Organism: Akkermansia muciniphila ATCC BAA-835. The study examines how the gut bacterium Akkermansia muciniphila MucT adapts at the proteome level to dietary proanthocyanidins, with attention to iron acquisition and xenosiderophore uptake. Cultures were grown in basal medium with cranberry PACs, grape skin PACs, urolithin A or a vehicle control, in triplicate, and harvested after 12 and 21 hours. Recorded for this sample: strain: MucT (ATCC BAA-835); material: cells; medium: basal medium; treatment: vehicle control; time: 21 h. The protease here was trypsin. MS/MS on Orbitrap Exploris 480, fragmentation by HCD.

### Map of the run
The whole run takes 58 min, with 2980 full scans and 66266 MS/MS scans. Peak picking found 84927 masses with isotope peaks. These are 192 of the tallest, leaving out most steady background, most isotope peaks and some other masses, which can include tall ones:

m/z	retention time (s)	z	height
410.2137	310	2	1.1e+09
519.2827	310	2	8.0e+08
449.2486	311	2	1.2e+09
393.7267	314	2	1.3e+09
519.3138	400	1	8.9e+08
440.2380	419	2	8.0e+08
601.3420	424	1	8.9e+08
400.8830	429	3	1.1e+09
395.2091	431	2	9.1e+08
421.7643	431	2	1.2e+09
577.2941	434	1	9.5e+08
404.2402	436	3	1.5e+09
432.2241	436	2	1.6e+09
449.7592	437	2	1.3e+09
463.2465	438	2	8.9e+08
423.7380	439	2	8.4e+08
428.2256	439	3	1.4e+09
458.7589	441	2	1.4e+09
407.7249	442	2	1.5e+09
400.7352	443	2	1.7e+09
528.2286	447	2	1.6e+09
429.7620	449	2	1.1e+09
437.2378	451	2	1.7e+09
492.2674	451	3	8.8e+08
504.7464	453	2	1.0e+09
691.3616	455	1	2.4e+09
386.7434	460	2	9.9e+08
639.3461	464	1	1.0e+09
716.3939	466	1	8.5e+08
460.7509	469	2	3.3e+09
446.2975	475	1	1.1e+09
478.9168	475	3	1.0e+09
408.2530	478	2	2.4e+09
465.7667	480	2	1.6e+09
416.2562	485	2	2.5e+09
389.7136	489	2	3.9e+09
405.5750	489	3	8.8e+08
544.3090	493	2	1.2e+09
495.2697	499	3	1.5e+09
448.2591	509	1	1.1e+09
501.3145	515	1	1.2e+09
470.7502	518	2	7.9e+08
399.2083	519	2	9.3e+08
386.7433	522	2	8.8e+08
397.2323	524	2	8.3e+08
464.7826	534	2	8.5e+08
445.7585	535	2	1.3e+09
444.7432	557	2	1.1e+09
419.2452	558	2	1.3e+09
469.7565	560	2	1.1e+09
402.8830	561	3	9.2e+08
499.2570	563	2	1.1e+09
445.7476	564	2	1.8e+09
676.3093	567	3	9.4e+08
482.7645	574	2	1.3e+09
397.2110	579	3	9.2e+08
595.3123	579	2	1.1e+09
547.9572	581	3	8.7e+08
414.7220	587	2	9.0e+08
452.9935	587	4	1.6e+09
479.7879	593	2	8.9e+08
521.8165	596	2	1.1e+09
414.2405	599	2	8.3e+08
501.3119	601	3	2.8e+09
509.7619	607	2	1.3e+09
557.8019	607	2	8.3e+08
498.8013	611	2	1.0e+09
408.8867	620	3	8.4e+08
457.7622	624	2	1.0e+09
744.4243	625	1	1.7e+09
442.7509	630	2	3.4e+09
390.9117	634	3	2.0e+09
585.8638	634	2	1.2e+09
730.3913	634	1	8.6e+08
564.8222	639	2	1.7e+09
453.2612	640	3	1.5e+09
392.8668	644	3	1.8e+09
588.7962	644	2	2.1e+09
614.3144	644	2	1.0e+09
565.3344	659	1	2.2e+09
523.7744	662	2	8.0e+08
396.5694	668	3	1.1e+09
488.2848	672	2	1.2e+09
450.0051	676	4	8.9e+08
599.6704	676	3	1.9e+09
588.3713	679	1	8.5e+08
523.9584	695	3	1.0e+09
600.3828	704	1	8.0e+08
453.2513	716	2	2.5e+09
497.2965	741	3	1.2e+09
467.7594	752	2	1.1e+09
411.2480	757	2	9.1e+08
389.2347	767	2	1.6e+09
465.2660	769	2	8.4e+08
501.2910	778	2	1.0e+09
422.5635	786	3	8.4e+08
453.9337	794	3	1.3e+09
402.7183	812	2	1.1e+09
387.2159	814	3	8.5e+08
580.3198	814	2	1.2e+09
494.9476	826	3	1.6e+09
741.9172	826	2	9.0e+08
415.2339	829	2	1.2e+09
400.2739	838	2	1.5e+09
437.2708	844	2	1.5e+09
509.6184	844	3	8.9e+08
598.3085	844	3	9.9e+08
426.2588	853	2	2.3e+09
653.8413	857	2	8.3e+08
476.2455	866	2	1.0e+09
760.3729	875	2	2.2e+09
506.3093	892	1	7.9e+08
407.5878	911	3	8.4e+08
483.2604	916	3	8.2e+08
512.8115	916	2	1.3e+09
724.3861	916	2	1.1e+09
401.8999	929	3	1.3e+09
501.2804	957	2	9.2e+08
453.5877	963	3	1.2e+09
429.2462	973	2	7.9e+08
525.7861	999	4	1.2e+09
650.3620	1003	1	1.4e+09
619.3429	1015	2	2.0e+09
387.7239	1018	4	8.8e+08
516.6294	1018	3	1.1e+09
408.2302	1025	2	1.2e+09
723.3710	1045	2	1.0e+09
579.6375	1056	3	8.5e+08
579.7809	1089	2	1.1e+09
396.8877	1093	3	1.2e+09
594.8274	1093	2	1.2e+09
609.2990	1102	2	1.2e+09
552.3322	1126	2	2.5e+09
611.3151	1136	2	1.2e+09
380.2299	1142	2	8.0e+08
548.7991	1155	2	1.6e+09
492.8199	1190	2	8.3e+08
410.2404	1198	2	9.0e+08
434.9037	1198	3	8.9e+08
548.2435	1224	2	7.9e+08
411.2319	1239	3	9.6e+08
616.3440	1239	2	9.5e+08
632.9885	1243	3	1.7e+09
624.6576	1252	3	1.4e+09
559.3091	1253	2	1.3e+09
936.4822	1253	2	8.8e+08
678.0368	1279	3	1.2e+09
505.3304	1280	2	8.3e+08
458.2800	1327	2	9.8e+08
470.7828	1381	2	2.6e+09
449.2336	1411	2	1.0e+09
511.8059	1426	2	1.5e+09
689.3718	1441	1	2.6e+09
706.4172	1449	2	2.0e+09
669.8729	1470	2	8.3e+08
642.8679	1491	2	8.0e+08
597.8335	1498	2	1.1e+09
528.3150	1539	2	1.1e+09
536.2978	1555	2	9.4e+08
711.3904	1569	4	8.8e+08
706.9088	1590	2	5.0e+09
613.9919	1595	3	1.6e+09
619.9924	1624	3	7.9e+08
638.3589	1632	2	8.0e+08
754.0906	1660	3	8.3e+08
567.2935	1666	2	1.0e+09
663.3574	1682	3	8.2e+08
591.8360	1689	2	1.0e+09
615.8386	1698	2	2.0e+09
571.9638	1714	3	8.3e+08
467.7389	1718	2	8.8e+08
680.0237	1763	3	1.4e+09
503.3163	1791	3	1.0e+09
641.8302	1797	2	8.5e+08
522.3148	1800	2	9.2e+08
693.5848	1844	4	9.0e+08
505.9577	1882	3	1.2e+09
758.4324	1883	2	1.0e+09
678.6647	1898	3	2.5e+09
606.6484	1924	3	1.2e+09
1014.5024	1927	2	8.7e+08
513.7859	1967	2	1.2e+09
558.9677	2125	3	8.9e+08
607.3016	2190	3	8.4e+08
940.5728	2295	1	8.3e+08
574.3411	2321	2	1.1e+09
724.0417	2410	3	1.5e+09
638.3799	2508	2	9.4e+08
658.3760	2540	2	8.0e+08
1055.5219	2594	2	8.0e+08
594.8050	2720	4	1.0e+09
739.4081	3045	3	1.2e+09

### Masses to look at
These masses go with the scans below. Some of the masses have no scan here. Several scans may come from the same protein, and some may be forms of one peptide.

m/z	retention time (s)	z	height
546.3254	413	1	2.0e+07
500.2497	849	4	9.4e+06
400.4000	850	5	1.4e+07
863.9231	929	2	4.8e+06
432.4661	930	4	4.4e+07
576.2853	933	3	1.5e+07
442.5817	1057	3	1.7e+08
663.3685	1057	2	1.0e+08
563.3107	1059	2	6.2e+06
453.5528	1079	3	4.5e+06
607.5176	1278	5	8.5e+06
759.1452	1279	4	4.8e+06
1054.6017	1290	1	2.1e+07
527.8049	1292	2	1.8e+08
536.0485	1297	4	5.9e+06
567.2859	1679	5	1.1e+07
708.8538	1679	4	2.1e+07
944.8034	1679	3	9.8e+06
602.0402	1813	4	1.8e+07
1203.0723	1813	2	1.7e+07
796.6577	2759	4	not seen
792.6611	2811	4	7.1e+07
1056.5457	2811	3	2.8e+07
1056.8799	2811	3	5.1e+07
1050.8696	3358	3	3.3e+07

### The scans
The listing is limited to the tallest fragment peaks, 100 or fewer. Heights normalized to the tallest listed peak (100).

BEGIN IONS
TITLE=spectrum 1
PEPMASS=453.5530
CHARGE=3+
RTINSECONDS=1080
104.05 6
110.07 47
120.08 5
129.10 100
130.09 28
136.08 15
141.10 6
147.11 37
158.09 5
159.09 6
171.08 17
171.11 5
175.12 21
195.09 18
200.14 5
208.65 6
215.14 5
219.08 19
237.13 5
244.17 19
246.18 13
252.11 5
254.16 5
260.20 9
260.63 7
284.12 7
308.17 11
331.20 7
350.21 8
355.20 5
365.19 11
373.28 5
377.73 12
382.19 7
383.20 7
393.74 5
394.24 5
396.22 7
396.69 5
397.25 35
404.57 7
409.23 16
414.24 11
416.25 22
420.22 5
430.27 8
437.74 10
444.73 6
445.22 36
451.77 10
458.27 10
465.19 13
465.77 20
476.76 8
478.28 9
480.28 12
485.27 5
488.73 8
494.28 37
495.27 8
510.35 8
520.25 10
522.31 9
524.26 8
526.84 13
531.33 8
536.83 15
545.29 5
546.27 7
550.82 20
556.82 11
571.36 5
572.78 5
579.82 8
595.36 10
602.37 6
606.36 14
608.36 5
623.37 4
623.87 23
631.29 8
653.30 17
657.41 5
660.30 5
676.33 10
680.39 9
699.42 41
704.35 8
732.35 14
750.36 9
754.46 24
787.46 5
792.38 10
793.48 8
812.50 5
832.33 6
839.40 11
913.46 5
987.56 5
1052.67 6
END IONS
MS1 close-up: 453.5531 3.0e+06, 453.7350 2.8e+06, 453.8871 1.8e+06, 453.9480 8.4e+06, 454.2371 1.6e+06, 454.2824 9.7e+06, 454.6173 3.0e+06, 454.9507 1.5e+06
Putative peptide: PADVHYMDVSPK [99%]
Marked peaks: 147.11 y1, 244.17 y2, 331.20 y3, 430.27 y4, 545.29 y5, 676.33 y6, 839.40 y7, 488.73 y8²⁺, 631.29 y11²⁺, 284.12 b3, 383.20 b4, 520.25 b5, 260.63 b5²⁺, 465.19 b8²⁺, 129.10 y1-H2O, 130.09 y1-NH3, 141.10 a2, 104.05 imm. M, 110.07 imm. H, 136.08 imm. Y

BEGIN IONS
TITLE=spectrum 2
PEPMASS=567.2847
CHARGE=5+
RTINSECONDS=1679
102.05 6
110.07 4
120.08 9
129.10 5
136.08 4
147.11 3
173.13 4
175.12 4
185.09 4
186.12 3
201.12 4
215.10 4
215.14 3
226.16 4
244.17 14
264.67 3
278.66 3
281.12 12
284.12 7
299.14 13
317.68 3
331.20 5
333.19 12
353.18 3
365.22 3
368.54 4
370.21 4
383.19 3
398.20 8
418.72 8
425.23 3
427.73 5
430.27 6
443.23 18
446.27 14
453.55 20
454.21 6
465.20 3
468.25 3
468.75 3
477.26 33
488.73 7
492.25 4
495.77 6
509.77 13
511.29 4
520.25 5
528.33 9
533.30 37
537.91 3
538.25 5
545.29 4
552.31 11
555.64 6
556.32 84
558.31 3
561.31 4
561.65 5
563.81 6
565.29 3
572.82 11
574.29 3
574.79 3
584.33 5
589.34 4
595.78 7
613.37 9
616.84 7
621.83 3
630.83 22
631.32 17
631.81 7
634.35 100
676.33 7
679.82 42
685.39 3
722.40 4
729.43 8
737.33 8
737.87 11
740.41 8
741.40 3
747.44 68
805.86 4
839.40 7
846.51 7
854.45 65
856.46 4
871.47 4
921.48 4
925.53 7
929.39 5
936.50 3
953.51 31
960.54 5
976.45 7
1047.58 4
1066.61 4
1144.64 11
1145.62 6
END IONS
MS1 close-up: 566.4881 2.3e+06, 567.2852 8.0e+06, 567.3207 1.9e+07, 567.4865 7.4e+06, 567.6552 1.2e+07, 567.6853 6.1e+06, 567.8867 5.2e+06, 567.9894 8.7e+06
Relative to scan 1, this peptide measures about 1473.75 Da heavier. Shared peaks include that scan's y1, y2, y3, y4, y5, y6, y7 and y8²⁺.
Putative peptide: VTAREKGEFIEVDPADVHYMDVSPK [99%]
Marked peaks: 147.11 y1, 244.17 y2, 331.20 y3, 430.27 y4, 545.29 y5, 676.33 y6, 839.40 y7, 976.45 y8, 488.73 y8²⁺, 595.78 y10²⁺, 679.82 y12²⁺, 453.55 y12³⁺, 737.33 y13²⁺, 201.12 b2, 685.39 b6, 871.47 b8, 509.77 b9²⁺, 630.83 b11²⁺, 737.87 b13²⁺, 492.25 b13³⁺, 129.10 y1-H2O, 226.16 y2-H2O, 854.45 b8-NH3, 427.73 b8-NH3²⁺, 621.83 b11-H2O²⁺, 173.13 a2, 284.12 int DPA, 383.19 int VDPA, 520.25 int PADVH, 102.05 imm. E, 110.07 imm. H, 120.08 imm. F, 136.08 imm. Y

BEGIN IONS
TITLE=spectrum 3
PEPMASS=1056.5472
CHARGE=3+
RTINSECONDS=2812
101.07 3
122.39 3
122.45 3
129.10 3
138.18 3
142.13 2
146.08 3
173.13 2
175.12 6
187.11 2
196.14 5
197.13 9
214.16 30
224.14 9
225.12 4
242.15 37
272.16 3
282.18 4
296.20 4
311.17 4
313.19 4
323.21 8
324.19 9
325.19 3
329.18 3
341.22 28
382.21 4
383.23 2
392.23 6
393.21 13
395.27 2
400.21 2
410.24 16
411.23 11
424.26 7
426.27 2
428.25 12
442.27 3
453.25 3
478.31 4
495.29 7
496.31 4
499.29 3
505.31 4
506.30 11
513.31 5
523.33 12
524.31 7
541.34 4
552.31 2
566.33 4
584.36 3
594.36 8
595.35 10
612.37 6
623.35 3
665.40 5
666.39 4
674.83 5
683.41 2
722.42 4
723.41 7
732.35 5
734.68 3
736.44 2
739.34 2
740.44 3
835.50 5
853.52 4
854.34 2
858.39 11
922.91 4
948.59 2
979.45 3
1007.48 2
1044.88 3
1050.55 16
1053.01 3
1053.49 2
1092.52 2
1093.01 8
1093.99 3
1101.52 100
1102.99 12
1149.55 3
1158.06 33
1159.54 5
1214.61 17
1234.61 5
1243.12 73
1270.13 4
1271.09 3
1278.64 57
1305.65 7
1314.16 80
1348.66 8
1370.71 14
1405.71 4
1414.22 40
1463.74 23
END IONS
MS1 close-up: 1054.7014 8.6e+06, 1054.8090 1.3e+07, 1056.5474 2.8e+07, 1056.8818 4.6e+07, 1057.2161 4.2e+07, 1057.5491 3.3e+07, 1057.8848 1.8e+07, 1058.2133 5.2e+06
Putative peptide: QLVSIAAGLIPFLEHDDANRALMGSNMQR [99%]
Marked peaks: 175.12 y1, 1007.48 y9, 1348.66 y12, 674.83 y12²⁺, 732.35 y13²⁺, 858.39 y15²⁺, 922.91 y16²⁺, 979.45 y17²⁺, 1101.52 y19²⁺, 1158.06 y20²⁺, 1214.61 y21²⁺, 1243.12 y22²⁺, 1278.64 y23²⁺, 1314.16 y24²⁺, 1370.71 y25²⁺, 1414.22 y26²⁺, 1463.74 y27²⁺, 242.15 b2, 341.22 b3, 428.25 b4, 541.34 b5, 612.37 b6, 683.41 b7, 740.44 b8, 853.52 b9, 1092.52 y19-H2O²⁺, 1093.01 y19-NH3²⁺, 1149.55 y20-NH3²⁺, 1234.61 y22-NH3²⁺, 1270.13 y23-NH3²⁺, 1305.65 y24-NH3²⁺, 1405.71 y26-NH3²⁺, 224.14 b2-H2O, 225.12 b2-NH3, 323.21 b3-H2O, 324.19 b3-NH3, 410.24 b4-H2O, 411.23 b4-NH3, 523.33 b5-H2O, 524.31 b5-NH3, 594.36 b6-H2O, 595.35 b6-NH3, 665.40 b7-H2O, 666.39 b7-NH3, 722.42 b8-H2O, 723.41 b8-NH3, 835.50 b9-H2O, 948.59 b10-H2O, 101.07 a1, 214.16 a2, 1050.55 parent-H2O³⁺, 187.11 int VS, 272.16 int SIA, 313.19 int IAAG, 739.34 int PFLEHD

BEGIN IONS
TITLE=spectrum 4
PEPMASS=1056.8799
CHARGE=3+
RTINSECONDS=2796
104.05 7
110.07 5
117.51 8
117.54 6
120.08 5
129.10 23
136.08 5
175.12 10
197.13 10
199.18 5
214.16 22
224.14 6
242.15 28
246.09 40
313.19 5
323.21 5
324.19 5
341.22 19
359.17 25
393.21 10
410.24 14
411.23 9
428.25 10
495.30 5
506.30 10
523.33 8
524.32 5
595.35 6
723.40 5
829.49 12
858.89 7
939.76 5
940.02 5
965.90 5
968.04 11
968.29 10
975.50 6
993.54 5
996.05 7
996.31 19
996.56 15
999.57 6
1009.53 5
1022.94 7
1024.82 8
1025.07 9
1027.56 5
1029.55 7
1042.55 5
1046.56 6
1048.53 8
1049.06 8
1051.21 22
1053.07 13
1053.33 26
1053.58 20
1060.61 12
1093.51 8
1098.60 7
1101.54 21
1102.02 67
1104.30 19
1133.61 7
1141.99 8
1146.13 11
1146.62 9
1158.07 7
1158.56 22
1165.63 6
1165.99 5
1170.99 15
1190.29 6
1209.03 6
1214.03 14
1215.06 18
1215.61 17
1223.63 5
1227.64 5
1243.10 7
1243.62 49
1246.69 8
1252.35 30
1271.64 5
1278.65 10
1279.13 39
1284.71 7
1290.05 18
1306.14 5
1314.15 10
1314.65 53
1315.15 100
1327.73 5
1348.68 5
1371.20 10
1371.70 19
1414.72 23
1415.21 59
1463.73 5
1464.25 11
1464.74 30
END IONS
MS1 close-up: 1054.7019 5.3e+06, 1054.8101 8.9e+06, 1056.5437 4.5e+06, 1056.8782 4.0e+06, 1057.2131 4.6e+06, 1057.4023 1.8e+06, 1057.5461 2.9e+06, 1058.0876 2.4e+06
Putative peptide: QLVSIAAGLIPFLEHDDAN(deam)RALMGSNMQR [30%]; else QLVSIAAGLIPFLEHDDANRALMGSNMQ(deam)R [20%]; else QLVSIAAGLIPFLEHDDANRALMGSN(deam)MQR [15%]; else another sequence or form [35%]
The fragments leave the site open.
Marked peaks (top candidate): 175.12 y1, 858.89 y15²⁺, 1102.02 y19²⁺, 1158.56 y20²⁺, 1243.62 y22²⁺, 1279.13 y23²⁺, 1314.65 y24²⁺, 1371.20 y25²⁺, 1414.72 y26²⁺, 1464.25 y27²⁺, 242.15 b2, 341.22 b3, 428.25 b4, 1093.51 y19-NH3²⁺, 1306.14 y24-NH3²⁺, 224.14 b2-H2O, 323.21 b3-H2O, 324.19 b3-NH3, 410.24 b4-H2O, 411.23 b4-NH3, 523.33 b5-H2O, 524.32 b5-NH3, 595.35 b6-NH3, 723.40 b8-NH3, 214.16 a2, 1051.21 parent-NH3³⁺, 313.19 int IAAG, 104.05 imm. M, 110.07 imm. H, 120.08 imm. F, 1315.15 y24²⁺ M+1, 1371.70 y25²⁺ M+1, 1415.21 y26²⁺ M+1

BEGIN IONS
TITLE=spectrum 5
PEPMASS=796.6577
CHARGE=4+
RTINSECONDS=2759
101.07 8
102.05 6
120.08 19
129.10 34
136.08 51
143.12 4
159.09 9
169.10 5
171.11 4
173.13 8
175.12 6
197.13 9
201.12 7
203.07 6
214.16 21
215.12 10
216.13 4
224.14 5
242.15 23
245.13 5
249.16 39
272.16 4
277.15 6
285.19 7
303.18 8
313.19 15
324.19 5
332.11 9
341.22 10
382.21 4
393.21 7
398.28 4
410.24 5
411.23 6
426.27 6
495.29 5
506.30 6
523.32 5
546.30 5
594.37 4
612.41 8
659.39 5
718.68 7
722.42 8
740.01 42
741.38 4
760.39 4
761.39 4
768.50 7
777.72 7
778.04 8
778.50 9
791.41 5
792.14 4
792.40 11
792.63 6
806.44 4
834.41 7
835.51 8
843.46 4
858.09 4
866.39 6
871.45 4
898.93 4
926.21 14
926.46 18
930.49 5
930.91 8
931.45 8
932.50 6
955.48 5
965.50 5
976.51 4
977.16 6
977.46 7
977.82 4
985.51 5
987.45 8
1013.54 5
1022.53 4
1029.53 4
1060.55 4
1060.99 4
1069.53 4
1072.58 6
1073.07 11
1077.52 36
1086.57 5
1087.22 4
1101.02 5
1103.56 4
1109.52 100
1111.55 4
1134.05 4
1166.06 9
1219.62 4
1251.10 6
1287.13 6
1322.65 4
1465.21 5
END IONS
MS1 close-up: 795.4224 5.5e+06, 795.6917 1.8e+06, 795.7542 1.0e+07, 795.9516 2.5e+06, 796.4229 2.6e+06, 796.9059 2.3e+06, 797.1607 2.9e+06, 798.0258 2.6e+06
Relative to scan 3, the neutral mass is about 15.98 Da heavier. The peaks in common include scan 3's b2, b3 and y1. Moved by the same mass, divided by the ion's charge: that scan's y15²⁺ to 866.39, y16²⁺ to 930.91, y17²⁺ to 987.45, y19²⁺ to 1109.52, y20²⁺ to 1166.06.
Putative peptide: QLVSIAAGLIPFLEHDDANRALM(ox)GSNMQR [60%]; else QLVSIAAGLIPFLEHDDANRALMGSNM(ox)QR [25%]
The fragments leave the site open.
Marked peaks (top candidate): 175.12 y1, 303.18 y2, 866.39 y15²⁺, 930.91 y16²⁺, 987.45 y17²⁺, 1060.99 y18²⁺, 1109.52 y19²⁺, 740.01 y19³⁺, 1166.06 y20²⁺, 777.72 y20³⁺, 1251.10 y22²⁺, 834.41 y22³⁺, 858.09 y23³⁺, 242.15 b2, 341.22 b3, 1077.52 y19-CH4SO²⁺, 1134.05 y20-CH4SO²⁺, 224.14 b2-H2O, 324.19 b3-NH3, 410.24 b4-H2O, 411.23 b4-NH3, 523.32 b5-H2O, 594.37 b6-H2O, 722.42 b8-H2O, 835.51 b9-H2O, 101.07 a1, 214.16 a2, 792.40 parent-NH3⁴⁺, 272.16 int SIA, 313.19 int IAAG, 102.05 imm. E, 120.08 imm. F

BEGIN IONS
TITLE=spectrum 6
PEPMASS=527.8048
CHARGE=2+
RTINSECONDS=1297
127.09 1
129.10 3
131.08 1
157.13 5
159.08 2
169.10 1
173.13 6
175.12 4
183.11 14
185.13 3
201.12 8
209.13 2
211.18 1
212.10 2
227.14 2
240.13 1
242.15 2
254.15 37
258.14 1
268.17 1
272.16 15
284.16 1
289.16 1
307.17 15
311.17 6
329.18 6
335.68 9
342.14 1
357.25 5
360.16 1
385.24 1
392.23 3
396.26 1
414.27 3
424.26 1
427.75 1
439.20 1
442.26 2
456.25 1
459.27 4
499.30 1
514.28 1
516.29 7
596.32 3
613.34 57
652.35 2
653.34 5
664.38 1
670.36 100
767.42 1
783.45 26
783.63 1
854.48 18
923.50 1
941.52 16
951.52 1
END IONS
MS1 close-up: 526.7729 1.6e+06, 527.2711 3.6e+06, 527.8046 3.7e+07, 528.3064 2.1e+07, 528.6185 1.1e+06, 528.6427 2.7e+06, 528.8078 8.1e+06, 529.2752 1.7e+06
Putative peptide: LSALGPGGLNR [99%]
Marked peaks: 175.12 y1, 289.16 y2, 459.27 y4, 516.29 y5, 613.34 y6, 307.17 y6²⁺, 670.36 y7, 335.68 y7²⁺, 783.45 y8, 392.23 y8²⁺, 854.48 y9, 427.75 y9²⁺, 941.52 y10, 201.12 b2, 272.16 b3, 385.24 b4, 442.26 b5, 596.32 y6-NH3, 653.34 y7-NH3, 923.50 y10-H2O, 183.11 b2-H2O, 254.15 b3-H2O, 424.26 b5-H2O, 173.13 a2, 357.25 a4, 414.27 a5, 131.08 int SA-CO, 157.13 int AL-CO, 159.08 int SA, 185.13 int AL, 212.10 int GPG, 242.15 int ALG, 268.17 int LGP, 329.18 int SALG

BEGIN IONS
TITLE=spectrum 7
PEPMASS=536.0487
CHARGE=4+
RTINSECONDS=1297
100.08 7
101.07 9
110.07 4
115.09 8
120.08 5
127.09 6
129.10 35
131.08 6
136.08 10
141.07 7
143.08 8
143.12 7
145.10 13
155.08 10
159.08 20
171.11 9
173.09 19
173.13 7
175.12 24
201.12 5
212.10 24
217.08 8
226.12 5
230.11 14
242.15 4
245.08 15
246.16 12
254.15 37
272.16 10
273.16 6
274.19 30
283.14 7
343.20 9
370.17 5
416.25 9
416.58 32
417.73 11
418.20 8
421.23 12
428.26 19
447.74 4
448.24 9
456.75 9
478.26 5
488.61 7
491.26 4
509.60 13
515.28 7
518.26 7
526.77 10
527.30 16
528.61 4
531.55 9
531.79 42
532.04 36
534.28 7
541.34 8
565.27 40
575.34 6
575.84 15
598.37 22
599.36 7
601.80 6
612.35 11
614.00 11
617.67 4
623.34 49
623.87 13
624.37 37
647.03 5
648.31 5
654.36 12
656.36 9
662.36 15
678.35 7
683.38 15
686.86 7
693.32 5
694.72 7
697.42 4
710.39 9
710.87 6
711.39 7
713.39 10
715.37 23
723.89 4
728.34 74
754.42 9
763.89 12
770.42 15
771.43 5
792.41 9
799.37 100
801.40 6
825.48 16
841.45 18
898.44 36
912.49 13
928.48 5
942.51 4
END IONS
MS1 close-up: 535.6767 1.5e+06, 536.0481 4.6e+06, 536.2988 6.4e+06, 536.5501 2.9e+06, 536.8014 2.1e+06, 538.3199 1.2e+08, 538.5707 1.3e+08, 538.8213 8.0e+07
Putative peptide: RLSALGPGGLNRDRAGFEVR [90%]
Marked peaks: 175.12 y1, 274.19 y2, 678.35 y6, 417.73 y7²⁺, 723.89 y13²⁺, 515.28 y14³⁺, 534.28 y15³⁺, 662.36 y19³⁺, 428.26 b4, 541.34 b5, 598.37 b6, 654.36 b13²⁺, 488.61 b14³⁺, 623.34 b18³⁺, 656.36 b19³⁺, 601.80 y10-NH3²⁺, 686.86 y12-NH3²⁺, 715.37 y13-NH3²⁺, 763.89 y14-NH3²⁺, 792.41 y15-NH3²⁺, 127.09 b2-NH3²⁺, 531.55 parent-H2O⁴⁺, 531.79 parent-NH3⁴⁺, 212.10 int GPG, 242.15 int ALG, 120.08 imm. F, 532.04 parent-NH3⁴⁺ M+1
Probably co-isolated: ATVAYFQDR [z=2] - 173.09 b2, 272.16 b3, 343.20 b4, 418.20 y3, 565.27 y4, 728.34 y5, 799.37 y6, 898.44 y7

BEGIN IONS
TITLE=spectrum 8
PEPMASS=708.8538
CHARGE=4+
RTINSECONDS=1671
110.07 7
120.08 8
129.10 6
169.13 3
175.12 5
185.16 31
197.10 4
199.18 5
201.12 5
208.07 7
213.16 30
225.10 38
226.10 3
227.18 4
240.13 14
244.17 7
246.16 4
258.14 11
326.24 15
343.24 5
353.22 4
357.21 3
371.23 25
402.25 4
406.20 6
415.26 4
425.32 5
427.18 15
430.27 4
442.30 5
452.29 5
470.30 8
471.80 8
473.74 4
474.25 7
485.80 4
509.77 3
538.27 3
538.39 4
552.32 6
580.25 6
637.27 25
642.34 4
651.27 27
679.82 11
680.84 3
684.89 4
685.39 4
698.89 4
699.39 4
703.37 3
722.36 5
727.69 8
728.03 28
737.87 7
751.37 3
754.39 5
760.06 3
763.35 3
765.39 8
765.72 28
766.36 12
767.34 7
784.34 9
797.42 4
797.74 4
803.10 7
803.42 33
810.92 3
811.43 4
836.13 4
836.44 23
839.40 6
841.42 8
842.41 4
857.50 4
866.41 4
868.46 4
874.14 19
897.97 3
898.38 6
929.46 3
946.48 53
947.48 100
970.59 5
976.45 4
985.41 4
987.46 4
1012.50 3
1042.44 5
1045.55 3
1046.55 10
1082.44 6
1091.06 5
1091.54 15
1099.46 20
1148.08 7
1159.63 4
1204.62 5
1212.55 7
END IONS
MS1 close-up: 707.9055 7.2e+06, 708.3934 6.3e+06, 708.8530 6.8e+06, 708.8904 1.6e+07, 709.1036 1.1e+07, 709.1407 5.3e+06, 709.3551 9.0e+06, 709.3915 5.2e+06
The same neutral mass as scan 2, in a different charge state and at about the same time. Shared peaks include that scan's b6, b9²⁺, b13²⁺, y2, y4, y7, y8 and y12²⁺.
Putative peptide: VTAREKGEFIEVDPADVHYMDVSPK [90%]
Marked peaks: 244.17 y2, 430.27 y4, 839.40 y7, 976.45 y8, 538.27 y9²⁺, 679.82 y12²⁺, 201.12 b2, 685.39 b6, 509.77 b9²⁺, 737.87 b13²⁺, 129.10 y1-H2O, 110.07 imm. H, 120.08 imm. F

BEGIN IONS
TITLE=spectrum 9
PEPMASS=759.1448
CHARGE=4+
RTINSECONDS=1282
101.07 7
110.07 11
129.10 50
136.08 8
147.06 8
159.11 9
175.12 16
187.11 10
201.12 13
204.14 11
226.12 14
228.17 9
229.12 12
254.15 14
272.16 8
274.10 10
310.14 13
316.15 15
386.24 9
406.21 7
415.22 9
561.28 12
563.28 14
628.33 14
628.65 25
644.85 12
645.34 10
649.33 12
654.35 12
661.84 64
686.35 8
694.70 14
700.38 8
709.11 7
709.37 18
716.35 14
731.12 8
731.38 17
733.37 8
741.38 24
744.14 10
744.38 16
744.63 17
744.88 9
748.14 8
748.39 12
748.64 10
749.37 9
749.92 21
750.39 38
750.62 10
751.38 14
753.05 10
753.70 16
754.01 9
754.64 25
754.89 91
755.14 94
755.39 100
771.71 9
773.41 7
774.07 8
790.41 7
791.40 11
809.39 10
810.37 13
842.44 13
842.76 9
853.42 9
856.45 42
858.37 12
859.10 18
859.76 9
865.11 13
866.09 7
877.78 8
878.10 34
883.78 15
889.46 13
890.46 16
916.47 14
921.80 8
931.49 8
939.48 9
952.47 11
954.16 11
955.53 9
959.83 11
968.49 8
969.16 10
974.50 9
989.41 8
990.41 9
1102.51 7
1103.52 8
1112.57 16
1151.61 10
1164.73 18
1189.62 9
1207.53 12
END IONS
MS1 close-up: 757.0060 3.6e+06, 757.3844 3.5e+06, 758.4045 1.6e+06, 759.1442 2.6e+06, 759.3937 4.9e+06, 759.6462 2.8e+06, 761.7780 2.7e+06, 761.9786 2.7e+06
Compared with scan 6, the neutral mass is about 1978.96 Da heavier. Recurring here: that scan's b2, b3 and y1.
Putative peptide: LSALGPGGLNRDRAGFEVRDVHPSHYGR [90%]
Marked peaks: 175.12 y1, 716.35 y6, 853.42 y7, 952.47 y8, 661.84 y11²⁺, 628.33 y16³⁺, 883.78 y24³⁺, 709.11 y26⁴⁺, 201.12 b2, 272.16 b3, 1151.61 b12, 654.35 b13²⁺, 856.45 b17²⁺, 694.70 b20³⁺, 773.41 b22³⁺, 791.40 y13-NH3²⁺, 254.15 b3-H2O, 754.64 parent-H2O⁴⁺, 754.89 parent-NH3⁴⁺, 110.07 imm. H, 136.08 imm. Y, 709.37 y26⁴⁺ M+1, 755.14 parent-NH3⁴⁺ M+1, 755.39 parent-NH3⁴⁺ M+2

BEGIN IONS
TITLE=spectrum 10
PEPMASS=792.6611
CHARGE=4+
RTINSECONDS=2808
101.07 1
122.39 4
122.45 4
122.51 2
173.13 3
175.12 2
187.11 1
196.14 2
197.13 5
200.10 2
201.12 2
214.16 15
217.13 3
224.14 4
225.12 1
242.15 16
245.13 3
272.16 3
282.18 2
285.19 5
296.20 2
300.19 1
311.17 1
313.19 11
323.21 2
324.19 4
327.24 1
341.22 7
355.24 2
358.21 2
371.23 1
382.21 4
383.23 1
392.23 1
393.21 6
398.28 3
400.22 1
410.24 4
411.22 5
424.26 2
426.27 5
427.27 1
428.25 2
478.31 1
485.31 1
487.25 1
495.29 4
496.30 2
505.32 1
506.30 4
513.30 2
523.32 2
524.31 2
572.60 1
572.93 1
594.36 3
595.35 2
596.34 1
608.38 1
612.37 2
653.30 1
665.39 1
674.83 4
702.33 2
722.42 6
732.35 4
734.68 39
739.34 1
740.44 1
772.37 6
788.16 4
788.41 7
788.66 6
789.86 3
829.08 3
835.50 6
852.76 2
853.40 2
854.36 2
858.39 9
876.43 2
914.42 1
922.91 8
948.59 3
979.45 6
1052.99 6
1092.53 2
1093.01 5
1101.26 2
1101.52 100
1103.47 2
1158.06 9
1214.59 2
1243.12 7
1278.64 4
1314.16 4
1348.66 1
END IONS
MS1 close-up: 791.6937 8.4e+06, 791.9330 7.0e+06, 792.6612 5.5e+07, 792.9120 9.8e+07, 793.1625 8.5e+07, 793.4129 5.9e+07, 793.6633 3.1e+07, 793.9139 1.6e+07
The same neutral mass as scan 3, at another charge and at about the same time. Shared peaks include scan 3's y16²⁺, y17²⁺, y19²⁺, y20²⁺, y21²⁺, y22²⁺, y23²⁺ and y24²⁺.
Putative peptide: QLVSIAAGLIPFLEHDDANRALMGSNMQR [99%]
Marked peaks: 175.12 y1, 1348.66 y12, 674.83 y12²⁺, 732.35 y13²⁺, 789.86 y14²⁺, 858.39 y15²⁺, 572.60 y15³⁺, 922.91 y16²⁺, 979.45 y17²⁺, 653.30 y17³⁺, 1052.99 y18²⁺, 702.33 y18³⁺, 1101.52 y19²⁺, 734.68 y19³⁺, 1158.06 y20²⁺, 772.37 y20³⁺, 1214.59 y21²⁺, 1243.12 y22²⁺, 829.08 y22³⁺, 1278.64 y23²⁺, 852.76 y23³⁺, 1314.16 y24²⁺, 876.43 y24³⁺, 242.15 b2, 341.22 b3, 428.25 b4, 612.37 b6, 1093.01 y19-NH3²⁺, 224.14 b2-H2O, 225.12 b2-NH3, 323.21 b3-H2O, 324.19 b3-NH3, 410.24 b4-H2O, 411.22 b4-NH3, 523.32 b5-H2O, 524.31 b5-NH3, 594.36 b6-H2O, 595.35 b6-NH3, 722.42 b8-H2O, 835.50 b9-H2O, 948.59 b10-H2O, 101.07 a1, 214.16 a2, 788.16 parent-H2O⁴⁺, 788.41 parent-NH3⁴⁺, 173.13 int SI-CO, 187.11 int VS, 200.10 int AAG, 201.12 int SI, 217.13 int PF-CO, 245.13 int PF, 272.16 int SIA, 282.18 int LVS-H2O, 300.19 int LVS, 313.19 int IAAG, 355.24 int AGLI, 358.21 int IPF, 371.23 int VSIA, 487.25 int PFLE, 572.93 y15³⁺ M+1, 788.66 parent-NH3⁴⁺ M+1

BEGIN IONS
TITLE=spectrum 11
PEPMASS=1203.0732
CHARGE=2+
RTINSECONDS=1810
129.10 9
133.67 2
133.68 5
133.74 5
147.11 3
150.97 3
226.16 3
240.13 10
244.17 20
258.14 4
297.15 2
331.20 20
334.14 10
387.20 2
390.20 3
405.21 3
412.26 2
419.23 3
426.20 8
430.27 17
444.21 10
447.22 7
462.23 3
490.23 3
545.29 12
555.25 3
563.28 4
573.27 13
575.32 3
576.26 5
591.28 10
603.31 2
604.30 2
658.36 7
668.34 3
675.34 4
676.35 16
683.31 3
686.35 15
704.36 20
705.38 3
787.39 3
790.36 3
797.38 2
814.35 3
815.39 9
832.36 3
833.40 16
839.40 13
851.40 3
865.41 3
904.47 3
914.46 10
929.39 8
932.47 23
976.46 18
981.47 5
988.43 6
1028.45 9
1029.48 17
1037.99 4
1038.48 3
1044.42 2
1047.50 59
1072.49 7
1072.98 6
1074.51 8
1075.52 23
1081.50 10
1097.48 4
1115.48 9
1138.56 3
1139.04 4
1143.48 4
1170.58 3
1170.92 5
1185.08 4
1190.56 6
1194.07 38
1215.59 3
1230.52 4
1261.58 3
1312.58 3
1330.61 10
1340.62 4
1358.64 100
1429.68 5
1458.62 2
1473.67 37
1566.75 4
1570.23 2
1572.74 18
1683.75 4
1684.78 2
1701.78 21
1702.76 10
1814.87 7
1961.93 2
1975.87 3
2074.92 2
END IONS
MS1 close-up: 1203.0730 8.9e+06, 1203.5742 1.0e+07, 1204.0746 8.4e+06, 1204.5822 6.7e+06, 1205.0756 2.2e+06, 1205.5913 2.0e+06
Against scan 8, the neutral mass is about 427.25 Da lighter. Shared peaks include scan 8's y2, y4, y7 and y8. Shifted by that mass: that scan's b6 to 258.14 (b2 here).
Putative peptide: EKGEFIEVDPADVHYMDVSPK [99%]
Marked peaks: 147.11 y1, 244.17 y2, 331.20 y3, 430.27 y4, 545.29 y5, 676.35 y6, 839.40 y7, 976.46 y8, 1075.52 y9, 1190.56 y10, 1261.58 y11, 1358.64 y12, 1473.67 y13, 1572.74 y14, 1701.78 y15, 851.40 y15²⁺, 1814.87 y16, 1961.93 y17, 981.47 y17²⁺, 1074.51 y19²⁺, 1138.56 y20²⁺, 258.14 b2, 444.21 b4, 591.28 b5, 704.36 b6, 833.40 b7, 932.47 b8, 1047.50 b9, 1215.59 b11, 1330.61 b12, 1429.68 b13, 1566.75 b14, 865.41 b15²⁺, 1975.87 b17, 988.43 b17²⁺, 2074.92 b18, 1037.99 b18²⁺, 1081.50 b19²⁺, 129.10 y1-H2O, 226.16 y2-H2O, 412.26 y4-H2O, 1340.62 y12-H2O, 1683.75 y15-H2O, 240.13 b2-H2O, 297.15 b3-H2O, 426.20 b4-H2O, 573.27 b5-H2O, 686.35 b6-H2O, 815.39 b7-H2O, 914.46 b8-H2O, 1029.48 b9-H2O, 1072.49 b19-H2O²⁺, 1072.98 b19-NH3²⁺, 563.28 a5, 904.47 a8, 1194.07 parent-H2O²⁺, 334.14 int GEF, 390.20 int EFI, 447.22 int GEFI, 462.23 int KGEF, 683.31 int PADVHY

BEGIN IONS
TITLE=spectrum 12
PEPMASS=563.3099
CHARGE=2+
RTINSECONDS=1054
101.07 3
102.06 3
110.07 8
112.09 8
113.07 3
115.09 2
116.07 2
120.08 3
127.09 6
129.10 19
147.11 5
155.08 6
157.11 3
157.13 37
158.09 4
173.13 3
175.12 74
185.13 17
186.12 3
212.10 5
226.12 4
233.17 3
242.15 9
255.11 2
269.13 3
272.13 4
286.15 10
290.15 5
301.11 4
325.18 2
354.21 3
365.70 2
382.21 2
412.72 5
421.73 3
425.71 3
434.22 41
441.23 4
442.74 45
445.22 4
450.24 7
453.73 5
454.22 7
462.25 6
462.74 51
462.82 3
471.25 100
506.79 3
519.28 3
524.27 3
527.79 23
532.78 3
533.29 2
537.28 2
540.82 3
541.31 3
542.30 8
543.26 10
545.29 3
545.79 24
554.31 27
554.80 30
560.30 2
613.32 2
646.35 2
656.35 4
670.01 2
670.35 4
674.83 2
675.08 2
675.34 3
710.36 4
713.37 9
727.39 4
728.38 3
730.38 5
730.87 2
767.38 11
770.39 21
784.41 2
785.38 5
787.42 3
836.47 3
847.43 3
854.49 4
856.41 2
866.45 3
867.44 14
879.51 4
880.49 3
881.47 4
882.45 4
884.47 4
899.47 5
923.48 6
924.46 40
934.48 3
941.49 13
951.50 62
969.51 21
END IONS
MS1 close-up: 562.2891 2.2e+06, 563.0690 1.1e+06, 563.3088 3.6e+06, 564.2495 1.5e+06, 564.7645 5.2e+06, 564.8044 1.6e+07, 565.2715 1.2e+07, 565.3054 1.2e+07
Putative peptide: ALGPGGLNRDR [99%]
Marked peaks: 175.12 y1, 290.15 y2, 560.30 y4, 365.70 y6²⁺, 787.42 y7, 884.47 y8, 442.74 y8²⁺, 941.49 y9, 471.25 y9²⁺, 527.79 y10²⁺, 185.13 b2, 242.15 b3, 836.47 b9, 951.50 b10, 157.11 y1-H2O, 158.09 y1-NH3, 272.13 y2-H2O, 543.26 y4-NH3, 656.35 y5-NH3, 713.37 y6-NH3, 770.39 y7-NH3, 867.44 y8-NH3, 434.22 y8-NH3²⁺, 923.48 y9-H2O, 924.46 y9-NH3, 462.25 y9-H2O²⁺, 462.74 y9-NH3²⁺, 519.28 y10-NH3²⁺, 934.48 b10-NH3, 157.13 a2, 554.31 parent-H2O²⁺, 554.80 parent-NH3²⁺, 127.09 int GP-CO, 155.08 int GP, 212.10 int GPG, 269.13 int GPGG, 112.09 imm. R-NH3

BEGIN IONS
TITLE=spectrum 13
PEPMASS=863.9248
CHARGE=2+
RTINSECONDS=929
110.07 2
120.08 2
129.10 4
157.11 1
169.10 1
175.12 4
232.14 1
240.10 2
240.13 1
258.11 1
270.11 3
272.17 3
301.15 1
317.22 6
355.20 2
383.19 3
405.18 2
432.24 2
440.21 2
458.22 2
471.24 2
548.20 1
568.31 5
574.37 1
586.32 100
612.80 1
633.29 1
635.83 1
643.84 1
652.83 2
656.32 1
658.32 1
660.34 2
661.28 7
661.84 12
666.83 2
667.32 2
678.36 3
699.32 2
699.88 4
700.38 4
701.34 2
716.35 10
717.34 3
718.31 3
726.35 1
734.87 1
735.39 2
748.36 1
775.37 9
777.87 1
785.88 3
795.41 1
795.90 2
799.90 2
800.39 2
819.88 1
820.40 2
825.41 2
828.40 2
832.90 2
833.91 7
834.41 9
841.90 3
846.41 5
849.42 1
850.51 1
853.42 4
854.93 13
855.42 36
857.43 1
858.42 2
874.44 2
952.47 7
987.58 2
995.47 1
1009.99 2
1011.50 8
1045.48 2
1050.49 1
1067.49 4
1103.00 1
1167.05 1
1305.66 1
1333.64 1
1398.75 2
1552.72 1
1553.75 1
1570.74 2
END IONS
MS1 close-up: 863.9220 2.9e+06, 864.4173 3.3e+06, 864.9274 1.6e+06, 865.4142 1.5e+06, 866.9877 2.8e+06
Compared with scan 9, this peptide measures about 1306.72 Da lighter. Recurring here: that scan's y1, y6, y7, y8 and y11²⁺.
Putative peptide: AGFEVRDVHPSHYGR [99%]
Marked peaks: 175.12 y1, 232.14 y2, 716.35 y6, 853.42 y7, 952.47 y8, 1067.49 y9, 661.84 y11²⁺, 726.35 y12²⁺, 799.90 y13²⁺, 828.40 y14²⁺, 405.18 b4, 660.34 b6, 775.37 b7, 874.44 b8, 1011.50 b9, 666.83 b12²⁺, 748.36 b13²⁺, 1552.72 b14, 157.11 y1-H2O, 699.32 y6-NH3, 1050.49 y9-NH3, 1305.66 y11-NH3, 652.83 y11-H2O²⁺, 717.34 y12-H2O²⁺, 819.88 y14-NH3²⁺, 857.43 b8-NH3, 658.32 b12-NH3²⁺, 854.93 parent-H2O²⁺, 855.42 parent-NH3²⁺, 110.07 imm. H, 120.08 imm. F, 667.32 b12²⁺ M+1

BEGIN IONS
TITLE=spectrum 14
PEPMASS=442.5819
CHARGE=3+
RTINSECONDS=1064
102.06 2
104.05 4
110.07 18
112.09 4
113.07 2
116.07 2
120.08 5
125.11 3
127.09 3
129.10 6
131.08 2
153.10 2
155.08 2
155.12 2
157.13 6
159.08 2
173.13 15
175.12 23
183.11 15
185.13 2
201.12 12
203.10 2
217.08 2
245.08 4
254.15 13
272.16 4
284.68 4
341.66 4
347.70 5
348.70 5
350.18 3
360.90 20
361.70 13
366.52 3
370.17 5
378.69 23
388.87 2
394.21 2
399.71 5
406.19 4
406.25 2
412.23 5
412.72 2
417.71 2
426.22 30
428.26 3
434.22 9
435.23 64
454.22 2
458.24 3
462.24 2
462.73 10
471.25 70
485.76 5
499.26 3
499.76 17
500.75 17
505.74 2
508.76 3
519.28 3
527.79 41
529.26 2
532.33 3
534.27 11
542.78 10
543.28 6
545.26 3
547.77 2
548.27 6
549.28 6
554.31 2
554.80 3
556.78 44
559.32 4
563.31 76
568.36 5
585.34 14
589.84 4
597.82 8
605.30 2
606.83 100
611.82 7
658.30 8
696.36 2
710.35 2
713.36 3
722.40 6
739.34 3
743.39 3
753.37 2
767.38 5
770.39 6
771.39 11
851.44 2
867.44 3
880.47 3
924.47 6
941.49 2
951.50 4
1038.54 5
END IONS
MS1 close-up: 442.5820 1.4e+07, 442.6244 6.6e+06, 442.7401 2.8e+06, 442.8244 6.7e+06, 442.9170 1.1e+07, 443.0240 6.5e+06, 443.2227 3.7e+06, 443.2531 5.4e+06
Against scan 12, this peptide measures about 200.12 Da heavier. The two peak together, so the shorter may have broken off the longer in the ion source. Recurring here: that scan's y1, y9, y9²⁺ and y10²⁺.
Putative peptide: LSALGPGGLNRDR [99%]
Marked peaks: 175.12 y1, 394.21 y7²⁺, 941.49 y9, 471.25 y9²⁺, 527.79 y10²⁺, 563.31 y11²⁺, 606.83 y12²⁺, 201.12 b2, 272.16 b3, 770.39 y7-NH3, 867.44 y8-NH3, 434.22 y8-NH3²⁺, 924.47 y9-NH3, 462.24 y9-H2O²⁺, 462.73 y9-NH3²⁺, 519.28 y10-NH3²⁺, 554.31 y11-H2O²⁺, 554.80 y11-NH3²⁺, 597.82 y12-H2O²⁺, 183.11 b2-H2O, 254.15 b3-H2O, 173.13 a2, 127.09 int GP-CO, 131.08 int SA-CO, 155.08 int GP, 157.13 int AL-CO, 159.08 int SA, 185.13 int AL, 499.26 int LNRD, 112.09 imm. R-NH3

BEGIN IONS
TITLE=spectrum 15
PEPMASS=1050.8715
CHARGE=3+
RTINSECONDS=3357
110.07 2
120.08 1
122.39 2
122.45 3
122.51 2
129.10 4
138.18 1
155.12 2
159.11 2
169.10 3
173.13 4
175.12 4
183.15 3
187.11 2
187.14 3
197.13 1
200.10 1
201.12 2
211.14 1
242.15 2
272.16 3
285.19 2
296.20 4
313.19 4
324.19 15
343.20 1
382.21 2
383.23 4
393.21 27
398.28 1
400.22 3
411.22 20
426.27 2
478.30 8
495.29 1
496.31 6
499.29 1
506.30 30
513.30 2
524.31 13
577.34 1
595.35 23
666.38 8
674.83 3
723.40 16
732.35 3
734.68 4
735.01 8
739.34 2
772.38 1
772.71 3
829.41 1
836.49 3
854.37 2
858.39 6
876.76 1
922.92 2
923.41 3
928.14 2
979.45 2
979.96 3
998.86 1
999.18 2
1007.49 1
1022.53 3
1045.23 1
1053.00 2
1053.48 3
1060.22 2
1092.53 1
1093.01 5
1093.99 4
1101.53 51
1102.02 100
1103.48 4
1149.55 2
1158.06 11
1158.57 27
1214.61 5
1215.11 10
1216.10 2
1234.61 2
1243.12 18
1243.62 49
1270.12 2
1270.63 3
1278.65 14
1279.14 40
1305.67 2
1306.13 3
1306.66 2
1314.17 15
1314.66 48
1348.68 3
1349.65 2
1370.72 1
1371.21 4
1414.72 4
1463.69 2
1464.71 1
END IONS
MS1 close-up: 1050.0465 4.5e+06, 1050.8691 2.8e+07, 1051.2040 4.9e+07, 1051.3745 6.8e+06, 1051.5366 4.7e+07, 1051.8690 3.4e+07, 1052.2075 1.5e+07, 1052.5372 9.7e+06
Compared with scan 10, the neutral mass is about 17.02 Da lighter. Recurring here: that scan's y15²⁺, y16²⁺, y17²⁺, y18²⁺, y19²⁺, y20²⁺, y21²⁺ and y22²⁺. Moved by the same mass: scan 10's b3 to 324.19, b4 to 411.22, b6 to 595.35.
Putative peptide: (pyro)-QLVSIAAGLIPFLEHDDANRALMGSNMQR [99%]
Marked peaks: 175.12 y1, 1007.49 y9, 674.83 y12²⁺, 1463.69 y13, 732.35 y13²⁺, 858.39 y15²⁺, 922.92 y16²⁺, 979.45 y17²⁺, 1053.00 y18²⁺, 1101.53 y19²⁺, 1158.06 y20²⁺, 1214.61 y21²⁺, 1243.12 y22²⁺, 324.19 b3, 411.22 b4, 524.31 b5, 595.35 b6, 666.38 b7, 723.40 b8, 836.49 b9, 1093.01 y19-NH3²⁺, 1149.55 y20-NH3²⁺, 1234.61 y22-NH3²⁺, 1270.12 y23-NH3²⁺, 393.21 b4-H2O, 506.30 b5-H2O, 577.34 b6-H2O, 197.13 a2, 296.20 a3, 383.23 a4, 496.31 a5, 159.11 int VS-CO, 169.10 int VS-H2O, 173.13 int SI-CO, 183.15 int IP-CO, 187.11 int VS, 200.10 int AAG, 201.12 int SI, 211.14 int IP, 242.15 int AGL, 272.16 int SIA, 313.19 int IAAG, 343.20 int SIAA, 739.34 int PFLEHD, 110.07 imm. H, 120.08 imm. F, 979.96 y17²⁺ M+1, 1158.57 y20²⁺ M+1, 1215.11 y21²⁺ M+1, 1243.62 y22²⁺ M+1

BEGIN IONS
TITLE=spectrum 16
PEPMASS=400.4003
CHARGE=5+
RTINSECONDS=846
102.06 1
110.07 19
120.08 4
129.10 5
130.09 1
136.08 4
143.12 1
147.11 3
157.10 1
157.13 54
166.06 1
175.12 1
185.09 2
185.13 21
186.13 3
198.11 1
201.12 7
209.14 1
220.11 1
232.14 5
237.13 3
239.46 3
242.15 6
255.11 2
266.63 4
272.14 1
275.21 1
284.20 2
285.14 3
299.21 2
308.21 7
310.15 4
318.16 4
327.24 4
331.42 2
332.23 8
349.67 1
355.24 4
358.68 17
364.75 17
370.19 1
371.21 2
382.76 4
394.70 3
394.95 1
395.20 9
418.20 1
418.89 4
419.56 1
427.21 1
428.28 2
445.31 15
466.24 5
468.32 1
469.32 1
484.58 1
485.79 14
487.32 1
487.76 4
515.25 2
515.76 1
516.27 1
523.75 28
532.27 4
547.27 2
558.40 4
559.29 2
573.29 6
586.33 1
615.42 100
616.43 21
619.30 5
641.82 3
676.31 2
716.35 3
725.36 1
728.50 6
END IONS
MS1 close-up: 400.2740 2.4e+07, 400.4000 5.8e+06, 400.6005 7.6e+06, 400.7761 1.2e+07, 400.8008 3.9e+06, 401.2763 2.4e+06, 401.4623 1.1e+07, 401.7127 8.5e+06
Relative to scan 13, the neutral mass is about 271.13 Da heavier. Shared peaks include that scan's y1, y2 and y6. Moved by the same mass: that scan's b4 to 676.31 (b6 here).
Putative peptide: DRAGFEVRDVHPSHYGR [99%]
Marked peaks: 175.12 y1, 232.14 y2, 395.20 y3, 198.11 y3²⁺, 532.27 y4, 266.63 y4²⁺, 619.30 y5, 310.15 y5²⁺, 716.35 y6, 358.68 y6²⁺, 239.46 y6³⁺, 427.21 y7²⁺, 285.14 y7³⁺, 318.16 y8³⁺, 484.58 y12³⁺, 272.14 b2, 547.27 b5, 676.31 b6, 466.24 b8²⁺, 523.75 b9²⁺, 573.29 b10²⁺, 641.82 b11²⁺, 349.67 y6-H2O²⁺, 418.20 y7-H2O²⁺, 255.11 b2-NH3, 371.21 int VRD, 102.06 imm. E, 110.07 imm. H, 120.08 imm. F, 136.08 imm. Y
Probably co-isolated: ALGLIGKK [z=2] - 147.11 y1, 185.13 b2, 242.15 b3, 275.21 y2, 332.23 y3, 355.24 b4, 445.31 y4, 468.32 b5, 558.40 y5, 615.42 y6, 728.50 y7

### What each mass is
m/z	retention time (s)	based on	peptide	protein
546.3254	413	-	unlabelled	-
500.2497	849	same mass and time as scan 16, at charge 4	DRAGFEVRDVHPSHYGR	rpoB
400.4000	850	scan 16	DRAGFEVRDVHPSHYGR	rpoB
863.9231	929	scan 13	AGFEVRDVHPSHYGR	rpoB
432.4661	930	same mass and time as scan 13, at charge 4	AGFEVRDVHPSHYGR	rpoB
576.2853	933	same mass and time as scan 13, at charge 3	AGFEVRDVHPSHYGR	rpoB
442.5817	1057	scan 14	LSALGPGGLNRDR	rpoB
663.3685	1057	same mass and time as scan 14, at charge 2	LSALGPGGLNRDR	rpoB
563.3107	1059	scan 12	ALGPGGLNRDR	rpoB
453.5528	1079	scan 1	PADVHYMDVSPK	rpoB
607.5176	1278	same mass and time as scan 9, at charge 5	LSALGPGGLNRDRAGFEVRDVHPSHYGR	rpoB
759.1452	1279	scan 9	LSALGPGGLNRDRAGFEVRDVHPSHYGR	rpoB
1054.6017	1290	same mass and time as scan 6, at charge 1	LSALGPGGLNR	rpoB
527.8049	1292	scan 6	LSALGPGGLNR	rpoB
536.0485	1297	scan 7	RLSALGPGGLNRDRAGFEVR	rpoB
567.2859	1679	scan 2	VTAREKGEFIEVDPADVHYMDVSPK	rpoB
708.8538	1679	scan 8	VTAREKGEFIEVDPADVHYMDVSPK	rpoB
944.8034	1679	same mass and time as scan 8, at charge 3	VTAREKGEFIEVDPADVHYMDVSPK	rpoB
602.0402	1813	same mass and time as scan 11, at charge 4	EKGEFIEVDPADVHYMDVSPK	rpoB
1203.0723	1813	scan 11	EKGEFIEVDPADVHYMDVSPK	rpoB
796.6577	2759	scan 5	QLVSIAAGLIPFLEHDDANRALM(ox)GSNMQR (site uncertain)	rpoB
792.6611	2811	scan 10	QLVSIAAGLIPFLEHDDANRALMGSNMQR	rpoB
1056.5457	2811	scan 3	QLVSIAAGLIPFLEHDDANRALMGSNMQR	rpoB
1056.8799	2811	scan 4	QLVSIAAGLIPFLEHDDAN(deam)RALMGSNMQR (only a guess)	rpoB, if the peptide is right
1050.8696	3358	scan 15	(pyro)-QLVSIAAGLIPFLEHDDANRALMGSNMQR	rpoB

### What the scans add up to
- Scans 1, 2, 3, 5, 6, 7, 8, 9, 10, 11, 12, 13, 14, 15 and 16: 11 peptides of DNA-directed RNA polymerase subunit beta (rpoB, B2UQY2). These scans cover residues 463-491 and 568-621 of its 1312 residues. Scan 4 may belong here too.